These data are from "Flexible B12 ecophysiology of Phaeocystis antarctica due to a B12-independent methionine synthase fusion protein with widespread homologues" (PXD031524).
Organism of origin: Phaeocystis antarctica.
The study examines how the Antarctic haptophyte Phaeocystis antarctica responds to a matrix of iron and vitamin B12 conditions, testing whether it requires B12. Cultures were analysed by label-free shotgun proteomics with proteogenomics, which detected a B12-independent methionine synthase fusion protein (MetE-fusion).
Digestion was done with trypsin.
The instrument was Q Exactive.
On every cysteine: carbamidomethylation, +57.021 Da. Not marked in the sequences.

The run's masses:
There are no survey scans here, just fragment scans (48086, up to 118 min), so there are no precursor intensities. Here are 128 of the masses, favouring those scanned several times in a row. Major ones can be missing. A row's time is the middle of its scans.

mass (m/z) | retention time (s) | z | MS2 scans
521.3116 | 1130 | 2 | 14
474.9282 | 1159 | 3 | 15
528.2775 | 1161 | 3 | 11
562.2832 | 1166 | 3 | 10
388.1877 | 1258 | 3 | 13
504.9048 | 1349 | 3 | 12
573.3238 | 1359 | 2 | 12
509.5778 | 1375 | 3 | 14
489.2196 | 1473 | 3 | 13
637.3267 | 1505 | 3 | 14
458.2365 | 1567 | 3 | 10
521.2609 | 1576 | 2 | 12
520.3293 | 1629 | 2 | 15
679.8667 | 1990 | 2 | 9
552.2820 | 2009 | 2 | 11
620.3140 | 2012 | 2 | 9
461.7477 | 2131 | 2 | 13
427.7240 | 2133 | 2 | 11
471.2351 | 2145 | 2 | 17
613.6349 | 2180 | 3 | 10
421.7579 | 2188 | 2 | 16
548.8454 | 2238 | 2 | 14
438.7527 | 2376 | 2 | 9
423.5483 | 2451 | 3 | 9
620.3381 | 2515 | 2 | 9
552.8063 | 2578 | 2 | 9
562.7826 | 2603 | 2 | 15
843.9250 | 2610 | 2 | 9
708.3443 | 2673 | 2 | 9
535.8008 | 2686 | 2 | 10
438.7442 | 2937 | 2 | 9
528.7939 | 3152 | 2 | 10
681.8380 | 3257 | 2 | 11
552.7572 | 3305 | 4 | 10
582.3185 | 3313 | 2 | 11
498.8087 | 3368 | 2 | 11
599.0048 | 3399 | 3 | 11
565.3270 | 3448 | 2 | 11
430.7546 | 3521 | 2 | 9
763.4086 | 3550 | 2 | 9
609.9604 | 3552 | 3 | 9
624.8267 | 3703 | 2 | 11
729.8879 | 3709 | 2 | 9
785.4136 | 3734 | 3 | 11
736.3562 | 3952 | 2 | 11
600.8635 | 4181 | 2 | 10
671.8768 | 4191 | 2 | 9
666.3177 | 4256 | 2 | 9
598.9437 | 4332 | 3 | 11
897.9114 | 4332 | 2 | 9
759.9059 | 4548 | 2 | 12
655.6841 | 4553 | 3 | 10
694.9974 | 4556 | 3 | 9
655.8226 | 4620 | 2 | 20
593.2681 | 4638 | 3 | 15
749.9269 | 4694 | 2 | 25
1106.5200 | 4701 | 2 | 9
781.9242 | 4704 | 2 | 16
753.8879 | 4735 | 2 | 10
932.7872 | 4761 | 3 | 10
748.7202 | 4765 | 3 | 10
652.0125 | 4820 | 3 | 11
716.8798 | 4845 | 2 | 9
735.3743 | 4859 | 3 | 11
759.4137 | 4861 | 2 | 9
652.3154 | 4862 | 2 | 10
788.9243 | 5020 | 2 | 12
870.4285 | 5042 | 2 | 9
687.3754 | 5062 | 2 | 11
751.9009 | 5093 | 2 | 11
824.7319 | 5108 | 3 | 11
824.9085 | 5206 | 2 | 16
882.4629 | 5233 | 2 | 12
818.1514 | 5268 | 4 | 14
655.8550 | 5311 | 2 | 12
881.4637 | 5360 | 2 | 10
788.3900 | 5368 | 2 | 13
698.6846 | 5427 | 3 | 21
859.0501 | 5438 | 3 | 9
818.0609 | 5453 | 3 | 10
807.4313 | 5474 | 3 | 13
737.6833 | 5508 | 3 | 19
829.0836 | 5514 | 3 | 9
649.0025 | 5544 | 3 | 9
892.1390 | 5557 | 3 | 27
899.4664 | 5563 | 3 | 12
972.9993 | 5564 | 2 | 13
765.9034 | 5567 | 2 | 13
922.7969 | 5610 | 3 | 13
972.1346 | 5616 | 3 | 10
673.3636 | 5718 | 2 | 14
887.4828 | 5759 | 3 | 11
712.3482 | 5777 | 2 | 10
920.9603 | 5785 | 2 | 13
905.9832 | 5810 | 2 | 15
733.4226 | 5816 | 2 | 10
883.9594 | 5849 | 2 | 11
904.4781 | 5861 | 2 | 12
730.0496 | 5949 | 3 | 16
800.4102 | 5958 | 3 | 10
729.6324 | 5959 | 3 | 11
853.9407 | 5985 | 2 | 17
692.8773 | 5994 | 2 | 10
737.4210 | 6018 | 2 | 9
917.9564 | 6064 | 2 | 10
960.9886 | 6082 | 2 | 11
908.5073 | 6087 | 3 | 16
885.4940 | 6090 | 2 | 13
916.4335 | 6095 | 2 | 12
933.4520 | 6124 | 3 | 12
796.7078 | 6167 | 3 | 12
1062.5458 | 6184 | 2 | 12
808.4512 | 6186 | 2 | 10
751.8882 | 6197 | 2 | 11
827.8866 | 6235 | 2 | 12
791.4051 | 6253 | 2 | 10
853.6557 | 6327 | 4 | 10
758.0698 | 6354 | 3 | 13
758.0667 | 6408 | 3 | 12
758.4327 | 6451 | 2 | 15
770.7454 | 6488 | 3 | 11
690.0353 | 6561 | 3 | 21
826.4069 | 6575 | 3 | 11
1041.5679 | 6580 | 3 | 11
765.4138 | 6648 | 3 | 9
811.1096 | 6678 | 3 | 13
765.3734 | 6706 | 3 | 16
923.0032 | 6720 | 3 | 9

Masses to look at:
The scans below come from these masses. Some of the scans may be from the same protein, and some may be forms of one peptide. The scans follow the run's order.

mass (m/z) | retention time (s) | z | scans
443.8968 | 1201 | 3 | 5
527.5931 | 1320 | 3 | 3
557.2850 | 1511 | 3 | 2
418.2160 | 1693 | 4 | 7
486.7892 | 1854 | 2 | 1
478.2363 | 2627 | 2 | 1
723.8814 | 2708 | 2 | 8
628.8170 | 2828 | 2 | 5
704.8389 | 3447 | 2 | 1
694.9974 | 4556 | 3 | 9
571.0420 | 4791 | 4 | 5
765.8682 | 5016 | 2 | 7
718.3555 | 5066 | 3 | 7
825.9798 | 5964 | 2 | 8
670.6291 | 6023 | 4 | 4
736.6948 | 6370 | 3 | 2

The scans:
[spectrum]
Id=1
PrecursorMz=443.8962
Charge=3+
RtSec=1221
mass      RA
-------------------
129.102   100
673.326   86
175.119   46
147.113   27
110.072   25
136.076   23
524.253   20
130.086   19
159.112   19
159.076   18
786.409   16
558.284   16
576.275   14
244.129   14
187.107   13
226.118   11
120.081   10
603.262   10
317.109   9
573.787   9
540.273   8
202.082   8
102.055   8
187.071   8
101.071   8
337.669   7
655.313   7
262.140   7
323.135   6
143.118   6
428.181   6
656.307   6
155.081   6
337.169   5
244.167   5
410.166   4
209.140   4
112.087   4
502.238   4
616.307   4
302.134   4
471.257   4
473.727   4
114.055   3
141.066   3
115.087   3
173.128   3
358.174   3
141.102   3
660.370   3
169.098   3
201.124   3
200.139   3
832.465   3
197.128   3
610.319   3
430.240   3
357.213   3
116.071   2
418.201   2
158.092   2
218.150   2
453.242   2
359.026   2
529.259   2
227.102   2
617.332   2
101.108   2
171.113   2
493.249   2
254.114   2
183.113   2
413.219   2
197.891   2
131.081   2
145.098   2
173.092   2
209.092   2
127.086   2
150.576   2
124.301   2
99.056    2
Annotated peaks: 101.071 = imm Q; 101.108 = imm K; 112.087 = imm R-NH3; 158.092 = y1-NH3; 159.112 = a2; 169.098 = b2-H2O; 175.119 = y1; 187.107 = b2; 317.109 = SND internal; 337.169 = y6++; 357.213 = DKL internal; 358.174 = NDK internal; 418.201 = y3; 471.257 = NDKL internal; 576.275 = y5; 655.313 = y6-H2O; 656.307 = y6-NH3; 673.326 = y6; 786.409 = y7
Peptide call: VSNDKLPGTQDR (confidence 0.99)
Source protein: K Homology domain-containing protein (PANT1444_LOCUS6999, A0A7S0EE98)

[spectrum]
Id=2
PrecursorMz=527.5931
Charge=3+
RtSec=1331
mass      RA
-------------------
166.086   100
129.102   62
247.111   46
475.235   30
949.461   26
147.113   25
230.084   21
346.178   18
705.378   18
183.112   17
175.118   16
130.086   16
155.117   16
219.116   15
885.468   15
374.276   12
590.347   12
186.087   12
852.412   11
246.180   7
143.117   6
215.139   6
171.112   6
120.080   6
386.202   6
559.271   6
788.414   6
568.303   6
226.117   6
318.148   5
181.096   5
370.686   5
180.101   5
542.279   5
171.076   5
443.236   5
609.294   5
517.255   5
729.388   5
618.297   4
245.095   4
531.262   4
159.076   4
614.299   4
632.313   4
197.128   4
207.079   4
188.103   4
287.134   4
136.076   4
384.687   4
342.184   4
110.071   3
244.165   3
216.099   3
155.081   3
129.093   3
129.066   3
Annotated peaks: 129.102 = y1-H2O; 130.086 = y1-NH3; 147.113 = y1; 183.112 = b2-CH4SO; 219.116 = a2; 246.180 = y2; 247.111 = b2; 287.134 = ANT internal; 318.148 = M(ox)VA internal; 346.178 = b3; 374.276 = y3; 386.202 = VANT internal; 443.236 = y8-CH4SO++; 475.235 = y8++; 517.255 = y9-NH3++; 531.262 = b5; 590.347 = y5; 609.294 = y11-H2O++; 614.299 = b6-H2O; 618.297 = y11++; 632.313 = b6; 705.378 = y6; 788.414 = y7-CH4SO; 852.412 = y7; 885.468 = y8-CH4SO; 949.461 = y8
Peptide call: VM(ox)VANTPM(ox)DTDKVK (confidence 0.99)
Source protein: CCT-beta (PANT1444_LOCUS19259, A0A7S0NE50)

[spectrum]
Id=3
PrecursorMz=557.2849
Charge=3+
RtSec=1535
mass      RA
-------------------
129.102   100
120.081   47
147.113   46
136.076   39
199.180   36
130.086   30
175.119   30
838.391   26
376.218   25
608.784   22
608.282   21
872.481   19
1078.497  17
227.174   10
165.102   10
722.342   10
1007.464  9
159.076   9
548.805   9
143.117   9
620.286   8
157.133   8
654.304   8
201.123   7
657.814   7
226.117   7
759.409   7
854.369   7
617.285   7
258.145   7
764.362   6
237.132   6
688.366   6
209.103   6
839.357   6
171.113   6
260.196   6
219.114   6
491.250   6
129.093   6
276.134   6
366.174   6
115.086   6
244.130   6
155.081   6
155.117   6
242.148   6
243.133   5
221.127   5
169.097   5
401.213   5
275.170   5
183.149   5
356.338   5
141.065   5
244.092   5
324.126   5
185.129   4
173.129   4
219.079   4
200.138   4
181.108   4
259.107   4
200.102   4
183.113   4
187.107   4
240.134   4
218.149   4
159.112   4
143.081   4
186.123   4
Annotated peaks: 129.102 = y1-H2O; 130.086 = y1-NH3; 147.113 = y1; 199.180 = a2; 200.138 = y2-H2O; 201.123 = y2-NH3; 218.149 = y2; 227.174 = b2; 258.145 = y3-NH3; 275.170 = y3; 366.174 = EVH internal; 376.218 = y4; 491.250 = y5; 608.282 = y12++; 608.784 = y12++ isotope; 620.286 = y6; 657.814 = y13++; 722.342 = y14++; 1007.464 = y10; 1078.497 = y11
Peptide call: LLEVHADSGKEDTGAK (confidence 0.99)
Source protein: Small ribosomal subunit protein eS1 (PANT1444_LOCUS15629, A0A7S0HQA3)

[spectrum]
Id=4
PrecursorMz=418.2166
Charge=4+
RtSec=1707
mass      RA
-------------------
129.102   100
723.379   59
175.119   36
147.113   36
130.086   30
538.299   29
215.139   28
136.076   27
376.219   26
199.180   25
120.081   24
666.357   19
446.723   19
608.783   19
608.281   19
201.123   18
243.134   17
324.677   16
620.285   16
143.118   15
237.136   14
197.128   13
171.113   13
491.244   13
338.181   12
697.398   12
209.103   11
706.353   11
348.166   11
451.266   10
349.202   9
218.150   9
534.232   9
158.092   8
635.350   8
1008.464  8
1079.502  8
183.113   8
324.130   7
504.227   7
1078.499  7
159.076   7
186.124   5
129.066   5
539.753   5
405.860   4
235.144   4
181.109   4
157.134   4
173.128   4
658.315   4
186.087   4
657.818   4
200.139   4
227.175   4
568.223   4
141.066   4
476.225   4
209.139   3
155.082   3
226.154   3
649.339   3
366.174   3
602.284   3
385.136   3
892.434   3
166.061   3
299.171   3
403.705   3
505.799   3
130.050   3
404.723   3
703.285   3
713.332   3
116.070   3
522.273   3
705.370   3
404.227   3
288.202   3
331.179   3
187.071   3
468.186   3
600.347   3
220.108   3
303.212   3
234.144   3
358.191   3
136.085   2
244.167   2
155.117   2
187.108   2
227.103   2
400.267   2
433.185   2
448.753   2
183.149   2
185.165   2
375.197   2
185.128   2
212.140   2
Same neutral mass as scan 3, at another charge, but 3 min later. Recurring here: that scan's y1, y2, y4, y5, y6, y11, y12++ and y13++.
Annotated peaks: 129.102 = y1-H2O; 130.086 = y1-NH3; 147.113 = y1; 199.180 = a2; 200.139 = y2-H2O; 201.123 = y2-NH3; 218.150 = y2; 227.175 = b2; 324.130 = HAD internal; 348.166 = EVH-H2O internal; 366.174 = EVH internal; 376.219 = y4; 405.860 = y12+++; 446.723 = y9++; 491.244 = y5; 539.753 = y11++; 602.284 = y6-H2O; 608.281 = y12++; 608.783 = y12++ isotope; 620.285 = y6; 657.818 = y13++; 658.315 = y13++ isotope; 713.332 = y14-H2O++; 892.434 = y9; 1078.499 = y11; 1079.502 = y11 isotope
Peptide call: LLEVHADSGKEDTGAK (confidence 0.99)
Source protein: Small ribosomal subunit protein eS1 (PANT1444_LOCUS15629, A0A7S0HQA3)

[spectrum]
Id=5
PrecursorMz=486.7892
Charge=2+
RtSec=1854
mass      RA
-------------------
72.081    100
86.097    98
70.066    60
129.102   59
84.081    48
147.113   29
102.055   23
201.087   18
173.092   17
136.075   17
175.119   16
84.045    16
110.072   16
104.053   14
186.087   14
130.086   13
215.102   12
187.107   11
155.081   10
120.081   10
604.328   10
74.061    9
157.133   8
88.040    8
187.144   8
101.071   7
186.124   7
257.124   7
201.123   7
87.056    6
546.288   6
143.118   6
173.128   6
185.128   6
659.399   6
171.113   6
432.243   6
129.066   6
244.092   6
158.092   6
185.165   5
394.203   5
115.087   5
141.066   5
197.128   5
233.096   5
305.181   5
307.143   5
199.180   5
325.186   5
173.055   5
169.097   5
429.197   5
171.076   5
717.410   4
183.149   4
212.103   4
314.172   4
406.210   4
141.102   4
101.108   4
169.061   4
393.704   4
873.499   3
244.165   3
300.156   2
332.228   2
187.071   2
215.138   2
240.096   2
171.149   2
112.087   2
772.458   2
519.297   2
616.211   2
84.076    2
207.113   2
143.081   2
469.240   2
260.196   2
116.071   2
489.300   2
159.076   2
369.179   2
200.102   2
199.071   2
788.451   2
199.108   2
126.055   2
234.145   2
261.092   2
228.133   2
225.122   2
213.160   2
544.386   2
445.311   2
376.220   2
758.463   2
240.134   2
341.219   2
Annotated peaks: 72.081 = imm V; 84.081 = imm K-NH3; 86.097 = imm L/I; 88.040 = imm D; 101.108 = imm K; 129.102 = y1-H2O; 130.086 = y1-NH3; 147.113 = y1; 187.107 = a2; 215.102 = b2; 314.172 = b3; 332.228 = y3; 429.197 = b4; 445.311 = y4; 544.386 = y5; 659.399 = y6; 758.463 = y7; 873.499 = y8
Peptide call: VDVDVIGKK (confidence 0.99)
Source protein: Acetohydroxy-acid reductoisomerase (PANT1444_LOCUS11805, A0A7S0ERF5)

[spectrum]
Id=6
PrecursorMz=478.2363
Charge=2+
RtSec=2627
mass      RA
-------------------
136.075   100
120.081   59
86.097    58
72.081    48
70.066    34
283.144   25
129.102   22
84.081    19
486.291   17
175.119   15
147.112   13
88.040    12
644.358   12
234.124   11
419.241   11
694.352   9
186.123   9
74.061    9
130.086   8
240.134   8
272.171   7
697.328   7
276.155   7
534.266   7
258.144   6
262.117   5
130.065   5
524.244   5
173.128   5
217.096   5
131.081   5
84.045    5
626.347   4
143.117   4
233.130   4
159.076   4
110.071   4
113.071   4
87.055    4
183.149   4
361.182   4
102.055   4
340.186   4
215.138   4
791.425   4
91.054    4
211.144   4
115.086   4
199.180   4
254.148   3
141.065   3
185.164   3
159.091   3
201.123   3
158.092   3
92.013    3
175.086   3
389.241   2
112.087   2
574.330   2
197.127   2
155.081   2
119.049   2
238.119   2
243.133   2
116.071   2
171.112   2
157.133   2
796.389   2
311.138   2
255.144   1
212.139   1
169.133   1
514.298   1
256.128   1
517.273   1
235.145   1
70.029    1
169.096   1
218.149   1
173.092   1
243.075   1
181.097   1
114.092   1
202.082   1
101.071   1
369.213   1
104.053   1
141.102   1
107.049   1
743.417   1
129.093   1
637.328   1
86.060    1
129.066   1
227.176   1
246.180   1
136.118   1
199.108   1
Annotated peaks: 70.066 = imm P; 72.081 = imm V; 74.061 = imm T; 88.040 = imm D; 112.087 = imm R-NH3; 120.081 = imm F; 131.081 = a2; 136.075 = imm Y; 141.065 = b2-H2O; 158.092 = y1-NH3; 159.076 = b2; 173.128 = TV-CO internal; 175.119 = y1; 201.123 = TV internal; 240.134 = b3-H2O; 255.144 = y2-NH3; 258.144 = b3; 272.171 = y2; 419.241 = y3; 534.266 = y4; 697.328 = y5; 796.389 = y6
Peptide call: GTVYDFPR picked at isotope +1 (confidence 0.75)
Source protein: Uncharacterized protein (PANT1444_LOCUS20107, A0A7S0NFP0), if the peptide is right

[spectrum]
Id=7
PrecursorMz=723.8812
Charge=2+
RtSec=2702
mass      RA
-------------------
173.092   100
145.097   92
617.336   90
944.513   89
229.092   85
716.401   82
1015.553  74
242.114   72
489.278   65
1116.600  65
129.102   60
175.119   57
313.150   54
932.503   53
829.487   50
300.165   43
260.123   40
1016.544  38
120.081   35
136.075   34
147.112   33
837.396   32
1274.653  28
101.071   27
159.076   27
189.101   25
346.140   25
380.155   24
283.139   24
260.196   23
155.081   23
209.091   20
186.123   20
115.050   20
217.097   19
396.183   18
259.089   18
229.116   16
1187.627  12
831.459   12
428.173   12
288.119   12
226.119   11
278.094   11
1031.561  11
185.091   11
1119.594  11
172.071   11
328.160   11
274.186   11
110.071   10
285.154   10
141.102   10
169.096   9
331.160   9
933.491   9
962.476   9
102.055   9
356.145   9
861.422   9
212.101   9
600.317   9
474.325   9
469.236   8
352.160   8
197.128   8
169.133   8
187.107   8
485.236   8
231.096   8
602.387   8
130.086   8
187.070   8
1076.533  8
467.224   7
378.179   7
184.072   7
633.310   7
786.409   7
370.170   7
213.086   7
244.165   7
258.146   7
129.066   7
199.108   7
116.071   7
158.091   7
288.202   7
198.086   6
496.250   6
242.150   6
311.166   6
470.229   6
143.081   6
Annotated peaks: 115.050 = b2; 129.102 = y1-H2O; 130.086 = y1-NH3; 147.112 = y1; 229.092 = b3; 260.196 = y2; 300.165 = a4; 328.160 = b4; 474.325 = y4; 496.250 = b6-H2O; 602.387 = y6; 831.459 = y8; 932.503 = y9; 1031.561 = y10
Peptide call: GGNVSVTNDGATILK picked at isotope +1 (confidence 0.90)
Source protein: CCT-beta (PANT1444_LOCUS19259, A0A7S0NE50)

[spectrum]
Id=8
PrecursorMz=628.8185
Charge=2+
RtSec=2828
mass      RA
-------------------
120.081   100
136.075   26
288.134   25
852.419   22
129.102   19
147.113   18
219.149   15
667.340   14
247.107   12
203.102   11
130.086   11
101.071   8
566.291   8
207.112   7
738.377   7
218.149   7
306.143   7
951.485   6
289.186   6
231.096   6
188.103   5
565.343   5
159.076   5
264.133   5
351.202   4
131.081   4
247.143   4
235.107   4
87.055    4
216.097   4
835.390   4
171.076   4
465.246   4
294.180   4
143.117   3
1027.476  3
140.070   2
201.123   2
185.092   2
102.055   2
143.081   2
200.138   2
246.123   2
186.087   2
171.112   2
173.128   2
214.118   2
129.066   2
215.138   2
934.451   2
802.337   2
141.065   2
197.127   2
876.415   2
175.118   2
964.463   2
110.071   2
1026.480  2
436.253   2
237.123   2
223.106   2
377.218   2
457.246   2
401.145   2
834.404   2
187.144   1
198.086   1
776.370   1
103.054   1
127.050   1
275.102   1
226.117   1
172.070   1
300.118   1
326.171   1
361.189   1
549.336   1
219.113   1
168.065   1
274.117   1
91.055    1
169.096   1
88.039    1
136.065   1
Annotated peaks: 87.055 = imm N; 120.081 = imm F; 129.102 = y1-H2O; 130.086 = y1-NH3; 131.081 = a2; 141.065 = b2-H2O; 147.113 = y1; 159.076 = b2; 172.070 = NG internal; 185.092 = TT-H2O internal; 186.087 = NA internal; 188.103 = TN-CO internal; 198.086 = TN-H2O internal; 203.102 = TT internal; 207.112 = SF-CO internal; 214.118 = VN internal; 216.097 = TN internal; 219.149 = FV-CO internal; 235.107 = SF internal; 247.143 = FV internal; 288.134 = b3-H2O; 294.180 = y2; 306.143 = b3; 351.202 = y3; 361.189 = FVN internal; 465.246 = y4; 566.291 = y5; 667.340 = y6; 738.377 = y7; 834.404 = y8-H2O; 835.390 = y8-NH3; 852.419 = y8; 951.485 = y9
Peptide call: ASFVNATTNGFK (confidence 0.99)
Source protein: Acetohydroxy-acid reductoisomerase (PANT1444_LOCUS11805, A0A7S0ERF5)

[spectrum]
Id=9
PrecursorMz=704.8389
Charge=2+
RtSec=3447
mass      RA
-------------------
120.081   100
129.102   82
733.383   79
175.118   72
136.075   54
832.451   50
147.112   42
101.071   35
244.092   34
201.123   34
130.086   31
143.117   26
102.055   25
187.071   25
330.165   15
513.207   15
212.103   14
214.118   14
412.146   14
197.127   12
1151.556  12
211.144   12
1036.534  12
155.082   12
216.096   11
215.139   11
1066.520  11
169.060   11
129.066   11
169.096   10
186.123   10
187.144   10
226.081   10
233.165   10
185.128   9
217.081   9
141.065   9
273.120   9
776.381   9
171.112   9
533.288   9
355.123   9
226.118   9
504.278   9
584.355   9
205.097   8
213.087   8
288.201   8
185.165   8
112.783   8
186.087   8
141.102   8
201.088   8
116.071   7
Annotated peaks: 101.071 = imm Q; 102.055 = a1; 120.081 = imm F; 169.060 = b2-H2O; 175.118 = y1; 187.071 = b2; 244.092 = GAD internal; 273.120 = y2-NH3; 330.165 = TLD internal; 355.123 = b4-H2O; 412.146 = b5-H2O; 504.278 = y4; 733.383 = y6; 832.451 = y7; 1036.534 = y9; 1151.556 = y10
Peptide call: EGADGFVTQTLDR (confidence 0.99)
Source protein: 2-C-methyl-D-erythritol 4-phosphate cytidylyltransferase, chloroplastic (PANT1444_LOCUS5027, A0A7S0EBA3)

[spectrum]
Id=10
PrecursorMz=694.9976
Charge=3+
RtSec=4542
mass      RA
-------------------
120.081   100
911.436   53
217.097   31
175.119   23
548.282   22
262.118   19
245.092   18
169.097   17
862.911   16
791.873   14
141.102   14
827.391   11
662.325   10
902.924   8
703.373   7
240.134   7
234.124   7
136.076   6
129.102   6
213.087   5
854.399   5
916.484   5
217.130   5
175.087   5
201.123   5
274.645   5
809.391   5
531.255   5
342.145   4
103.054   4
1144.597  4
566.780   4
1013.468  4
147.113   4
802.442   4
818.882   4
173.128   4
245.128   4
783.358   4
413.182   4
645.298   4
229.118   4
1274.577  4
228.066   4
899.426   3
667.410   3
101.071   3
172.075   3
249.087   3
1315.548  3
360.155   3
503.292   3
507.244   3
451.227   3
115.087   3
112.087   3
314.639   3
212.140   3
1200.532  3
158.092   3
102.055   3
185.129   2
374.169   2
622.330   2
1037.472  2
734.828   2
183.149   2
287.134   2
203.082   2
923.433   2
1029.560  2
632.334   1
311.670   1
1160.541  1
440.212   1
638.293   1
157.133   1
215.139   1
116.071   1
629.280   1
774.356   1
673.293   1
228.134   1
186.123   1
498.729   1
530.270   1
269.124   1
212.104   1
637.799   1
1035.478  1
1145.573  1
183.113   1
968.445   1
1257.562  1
Annotated peaks: 102.055 = imm E; 112.087 = imm R-NH3; 120.081 = imm F; 136.076 = imm Y; 141.102 = PA-CO internal; 158.092 = y1-NH3; 169.097 = PA internal; 175.119 = y1; 212.104 = NP internal; 234.124 = a2; 240.134 = PAA internal; 245.092 = b2-NH3; 245.128 = PF internal; 262.118 = b2; 274.645 = y4++; 287.134 = y2-NH3; 342.145 = b3-NH3; 374.169 = PFE internal; 413.182 = b4-NH3; 451.227 = y3; 530.270 = y4-H2O; 531.255 = y4-NH3; 548.282 = y4; 622.330 = PAAPR(me)D internal; 629.280 = b11-NH3++; 637.799 = b11++; 645.298 = y5-NH3; 662.325 = y5; 734.828 = y11-NH3++; 774.356 = PR(me)DYNN internal; 783.358 = y12-NH3++; 791.873 = y12++; 809.391 = y6; 818.882 = y13-NH3++; 827.391 = y13++; 854.399 = y14-NH3++; 862.911 = y14++; 902.924 = y15-NH3++; 911.436 = y15++; 923.433 = y7; 1037.472 = y8; 1160.541 = b10; 1200.532 = y9; 1257.562 = b11-NH3; 1274.577 = b11
Peptide call: FNPAAPR(me)DYNNFNPFER (confidence 0.60) / FNPAAPRD(me)YNNFNPFER (confidence 0.30)
Localization is not certain.
Source protein: Uncharacterized protein (PANT1444_LOCUS7312, A0A7S0EDG0)

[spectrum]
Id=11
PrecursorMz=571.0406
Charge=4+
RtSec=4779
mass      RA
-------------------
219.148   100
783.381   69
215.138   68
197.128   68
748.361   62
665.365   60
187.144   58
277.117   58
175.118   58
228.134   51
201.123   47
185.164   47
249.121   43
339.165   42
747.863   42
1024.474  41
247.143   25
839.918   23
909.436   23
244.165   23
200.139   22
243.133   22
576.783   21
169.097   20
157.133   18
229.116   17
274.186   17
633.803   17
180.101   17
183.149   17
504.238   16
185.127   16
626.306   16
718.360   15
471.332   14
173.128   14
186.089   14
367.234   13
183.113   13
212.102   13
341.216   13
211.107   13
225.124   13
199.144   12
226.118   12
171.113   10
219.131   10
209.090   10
Annotated peaks: 219.148 = a2; 225.124 = y3-NH3++; 247.143 = b2; 341.216 = LNL internal; 576.783 = y9++; 633.803 = y10++; 665.365 = y5; 747.863 = y12++; 748.361 = y12++ isotope; 783.381 = y13++; 839.918 = y14++; 909.436 = y7; 1024.474 = y8
Peptide call: VFELNLADLNKDEDQAYRK (confidence 0.99)
Source protein: Small ribosomal subunit protein eS1 (PANT1444_LOCUS15629, A0A7S0HQA3)

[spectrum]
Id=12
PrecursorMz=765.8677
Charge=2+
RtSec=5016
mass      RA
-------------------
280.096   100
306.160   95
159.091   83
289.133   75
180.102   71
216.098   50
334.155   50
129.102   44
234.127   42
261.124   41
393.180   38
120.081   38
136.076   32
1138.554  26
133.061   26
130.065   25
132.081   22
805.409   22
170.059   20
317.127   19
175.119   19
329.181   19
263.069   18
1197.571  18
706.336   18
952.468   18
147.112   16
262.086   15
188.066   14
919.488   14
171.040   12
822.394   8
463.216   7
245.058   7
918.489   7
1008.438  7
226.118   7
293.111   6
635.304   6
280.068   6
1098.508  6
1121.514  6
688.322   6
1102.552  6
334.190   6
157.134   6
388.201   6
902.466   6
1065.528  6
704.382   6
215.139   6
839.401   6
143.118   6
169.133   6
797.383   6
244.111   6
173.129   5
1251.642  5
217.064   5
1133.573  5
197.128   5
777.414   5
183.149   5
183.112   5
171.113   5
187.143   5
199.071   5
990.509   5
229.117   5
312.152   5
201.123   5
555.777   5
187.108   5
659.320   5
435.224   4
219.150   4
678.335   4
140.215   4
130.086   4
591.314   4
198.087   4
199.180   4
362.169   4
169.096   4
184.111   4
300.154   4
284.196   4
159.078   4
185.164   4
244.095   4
Annotated peaks: nothing assigned
Peptide call: unidentified

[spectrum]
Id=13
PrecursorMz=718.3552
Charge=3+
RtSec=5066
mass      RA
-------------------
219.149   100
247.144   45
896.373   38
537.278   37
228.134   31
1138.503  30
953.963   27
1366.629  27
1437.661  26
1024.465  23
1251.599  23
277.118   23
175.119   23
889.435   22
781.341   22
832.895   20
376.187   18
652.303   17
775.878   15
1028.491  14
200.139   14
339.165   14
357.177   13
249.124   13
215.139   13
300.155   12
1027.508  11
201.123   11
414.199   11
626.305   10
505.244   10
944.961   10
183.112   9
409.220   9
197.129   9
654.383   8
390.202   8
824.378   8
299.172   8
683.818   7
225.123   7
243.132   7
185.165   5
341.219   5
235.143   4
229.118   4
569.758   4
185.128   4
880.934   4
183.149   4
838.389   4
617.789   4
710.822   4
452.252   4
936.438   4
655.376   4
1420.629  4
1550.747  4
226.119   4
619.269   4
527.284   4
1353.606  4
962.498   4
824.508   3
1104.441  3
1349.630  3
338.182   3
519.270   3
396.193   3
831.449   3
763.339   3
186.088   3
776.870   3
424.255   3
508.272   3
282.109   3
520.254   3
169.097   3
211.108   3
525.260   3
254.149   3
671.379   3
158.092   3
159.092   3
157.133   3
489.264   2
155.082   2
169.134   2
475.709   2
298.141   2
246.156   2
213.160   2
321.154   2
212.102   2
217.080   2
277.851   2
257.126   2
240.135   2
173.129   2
Relative to scan 11, the neutral mass is about 128.09 Da lighter. Recurring here: that scan's b2. Moved by the same mass, divided by the ion's charge: that scan's y5 to 537.278 (y4 here), y7 to 781.341 (y6 here), y8 to 896.373 (y7 here), y10++ to 569.758 (y9++ here), y12++ to 683.818 (y11++ here).
Annotated peaks: 157.133 = LA-CO internal; 158.092 = y1-NH3; 175.119 = y1; 185.128 = LA internal; 200.139 = LN-CO internal; 201.123 = DL-CO internal; 215.139 = EL-CO internal; 219.149 = a2; 225.123 = EL-H2O internal; 228.134 = LN internal; 229.118 = DL internal; 243.132 = EL internal; 247.144 = b2; 249.124 = FE-CO internal; 277.118 = FE internal; 299.172 = NLA internal; 300.155 = LAD internal; 321.154 = y2-NH3; 338.182 = y2; 339.165 = ELN-H2O internal; 341.219 = LNL internal; 357.177 = ELN internal; 376.187 = b3; 390.202 = FEL internal; 409.220 = y3; 414.199 = NLAD internal; 489.264 = b4; 519.270 = y4-H2O; 520.254 = y4-NH3; 537.278 = y4; 569.758 = y9++; 617.789 = y10-NH3++; 626.305 = y10++; 652.303 = y5; 683.818 = y11++; 710.822 = y12-NH3++; 763.339 = y6-H2O; 775.878 = y13++; 781.341 = y6; 824.378 = y14-NH3++; 832.895 = y14++; 880.934 = y15-NH3++; 889.435 = y15++; 896.373 = y7; 944.961 = y16-H2O++; 953.963 = y16++; 1024.465 = y8; 1027.508 = y17++; 1138.503 = y9; 1251.599 = y10; 1366.629 = y11; 1420.629 = y12-NH3; 1437.661 = y12; 1550.747 = y13
Peptide call: VFELNLADLNKDEDQAYR (confidence 0.99)
Source protein: Small ribosomal subunit protein eS1 (PANT1444_LOCUS15629, A0A7S0HQA3)

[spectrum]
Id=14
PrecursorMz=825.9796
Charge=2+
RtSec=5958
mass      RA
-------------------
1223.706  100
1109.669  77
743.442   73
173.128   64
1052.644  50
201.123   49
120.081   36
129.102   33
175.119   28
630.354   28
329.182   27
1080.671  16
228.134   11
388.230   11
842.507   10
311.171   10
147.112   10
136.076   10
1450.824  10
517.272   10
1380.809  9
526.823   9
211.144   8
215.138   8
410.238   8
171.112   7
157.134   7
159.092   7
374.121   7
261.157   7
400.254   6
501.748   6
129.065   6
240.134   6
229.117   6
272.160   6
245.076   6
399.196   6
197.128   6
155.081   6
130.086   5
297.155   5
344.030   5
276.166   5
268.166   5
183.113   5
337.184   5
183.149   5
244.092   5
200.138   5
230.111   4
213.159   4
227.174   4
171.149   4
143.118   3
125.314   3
Annotated peaks: 129.065 = AG internal; 143.118 = VA-CO internal; 155.081 = GP internal; 171.112 = VA internal; 173.128 = a2; 175.119 = y1; 183.113 = b2-H2O; 183.149 = PL-CO internal; 201.123 = b2; 211.144 = PL internal; 213.159 = LV internal; 227.174 = IL internal; 228.134 = VAG internal; 244.092 = EN internal; 268.166 = GPL internal; 272.160 = b3; 311.171 = b4-H2O; 329.182 = b4; 388.230 = y3; 410.238 = b5-H2O; 517.272 = y4; 526.823 = y9++; 630.354 = y5; 743.442 = y6; 842.507 = y7; 1052.644 = y9; 1109.669 = y10; 1223.706 = y11; 1450.824 = y14
Peptide call: TVAGVNGPLVILENVR (confidence 0.99)
Source protein: ATPase F1/V1/A1 complex alpha/beta subunit N-terminal domain-containing protein (PANT1444_LOCUS3518, A0A7S0HCX8)

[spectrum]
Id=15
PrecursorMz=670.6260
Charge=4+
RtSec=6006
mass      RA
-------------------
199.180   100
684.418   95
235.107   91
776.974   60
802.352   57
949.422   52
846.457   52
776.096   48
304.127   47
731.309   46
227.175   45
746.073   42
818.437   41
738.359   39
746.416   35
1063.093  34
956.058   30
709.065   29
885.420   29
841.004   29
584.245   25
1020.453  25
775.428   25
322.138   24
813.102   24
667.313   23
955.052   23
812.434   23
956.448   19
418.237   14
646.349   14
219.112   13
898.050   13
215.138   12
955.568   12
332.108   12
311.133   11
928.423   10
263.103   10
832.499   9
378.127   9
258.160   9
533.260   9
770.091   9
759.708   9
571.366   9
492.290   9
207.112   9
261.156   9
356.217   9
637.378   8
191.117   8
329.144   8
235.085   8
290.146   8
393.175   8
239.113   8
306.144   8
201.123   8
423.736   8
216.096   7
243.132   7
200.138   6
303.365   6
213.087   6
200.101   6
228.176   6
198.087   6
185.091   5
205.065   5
Annotated peaks: nothing assigned
Peptide call: no peptide assigned

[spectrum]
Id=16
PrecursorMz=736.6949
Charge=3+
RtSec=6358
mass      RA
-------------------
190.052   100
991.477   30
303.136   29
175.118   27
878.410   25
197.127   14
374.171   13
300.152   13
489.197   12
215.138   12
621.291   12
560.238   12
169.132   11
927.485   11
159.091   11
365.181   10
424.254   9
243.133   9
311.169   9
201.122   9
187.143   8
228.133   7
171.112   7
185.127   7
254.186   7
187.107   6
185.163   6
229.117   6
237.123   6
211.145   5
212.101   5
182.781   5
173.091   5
Annotated peaks: 169.132 = PV-CO internal; 185.127 = IA internal; 190.052 = b1; 197.127 = PV internal; 201.122 = y2-NH3; 215.138 = LE-CO internal; 228.133 = NI internal; 243.133 = LE internal; 300.152 = IAD internal; 303.136 = b2; 311.169 = PVN internal; 365.181 = y3; 374.171 = b3; 424.254 = PVNI internal; 489.197 = b4; 560.238 = b5; 621.291 = y6; 878.410 = y8; 927.485 = y9-CH4SO; 991.477 = y9
Peptide call: (ac)-M(ox)IADAFSPVNILEQGAQM(ox)AK (confidence 0.90)
Source protein: CCT-beta (PANT1444_LOCUS19259, A0A7S0NE50)

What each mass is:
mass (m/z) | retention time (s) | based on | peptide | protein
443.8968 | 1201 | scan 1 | VSNDKLPGTQDR | K Homology domain-containing protein (A0A7S0EE98)
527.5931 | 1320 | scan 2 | VM(ox)VANTPM(ox)DTDKVK | CCT-beta (A0A7S0NE50)
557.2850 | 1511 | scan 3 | LLEVHADSGKEDTGAK | Small ribosomal subunit protein eS1 (A0A7S0HQA3)
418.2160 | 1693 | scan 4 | LLEVHADSGKEDTGAK | Small ribosomal subunit protein eS1 (A0A7S0HQA3)
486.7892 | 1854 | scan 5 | VDVDVIGKK | Acetohydroxy-acid reductoisomerase (A0A7S0ERF5)
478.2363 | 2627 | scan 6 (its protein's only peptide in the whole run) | GTVYDFPR picked at isotope +1 (uncertain) | Uncharacterized protein (A0A7S0NFP0), if the peptide is right (rests on one peptide)
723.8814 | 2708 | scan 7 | GGNVSVTNDGATILK picked at isotope +1 | CCT-beta (A0A7S0NE50)
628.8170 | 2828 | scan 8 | ASFVNATTNGFK | Acetohydroxy-acid reductoisomerase (A0A7S0ERF5)
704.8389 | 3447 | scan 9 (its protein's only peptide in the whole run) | EGADGFVTQTLDR | 2-C-methyl-D-erythritol 4-phosphate cytidylyltransferase, chloroplastic (A0A7S0EBA3) (rests on one peptide)
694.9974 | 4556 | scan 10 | FNPAAPR(me)DYNNFNPFER (site uncertain) | Uncharacterized protein (A0A7S0EDG0)
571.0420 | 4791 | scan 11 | VFELNLADLNKDEDQAYRK | Small ribosomal subunit protein eS1 (A0A7S0HQA3)
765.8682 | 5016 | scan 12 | unknown | -
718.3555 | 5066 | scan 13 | VFELNLADLNKDEDQAYR | Small ribosomal subunit protein eS1 (A0A7S0HQA3)
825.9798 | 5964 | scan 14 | TVAGVNGPLVILENVR | ATPase F1/V1/A1 complex alpha/beta subunit N-terminal domain-containing protein (A0A7S0HCX8)
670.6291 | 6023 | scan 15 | unknown | -
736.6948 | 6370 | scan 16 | (ac)-M(ox)IADAFSPVNILEQGAQM(ox)AK | CCT-beta (A0A7S0NE50)

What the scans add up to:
- Scans 2, 7 and 16: 3 peptides of CCT-beta (PANT1444_LOCUS19259, A0A7S0NE50). These scans cover residues 1-20, 58-72 and 238-251 of its 532 residues.
- Scans 3, 4, 11 and 13: 3 peptides of Small ribosomal subunit protein eS1 (PANT1444_LOCUS15629, A0A7S0HQA3). These scans cover residues 65-83 and 228-243 of its 259 residues.
- Scans 5 and 8: 2 peptides of Acetohydroxy-acid reductoisomerase (PANT1444_LOCUS11805, A0A7S0ERF5). These scans cover residues 79-90 and 441-449 of its 496 residues.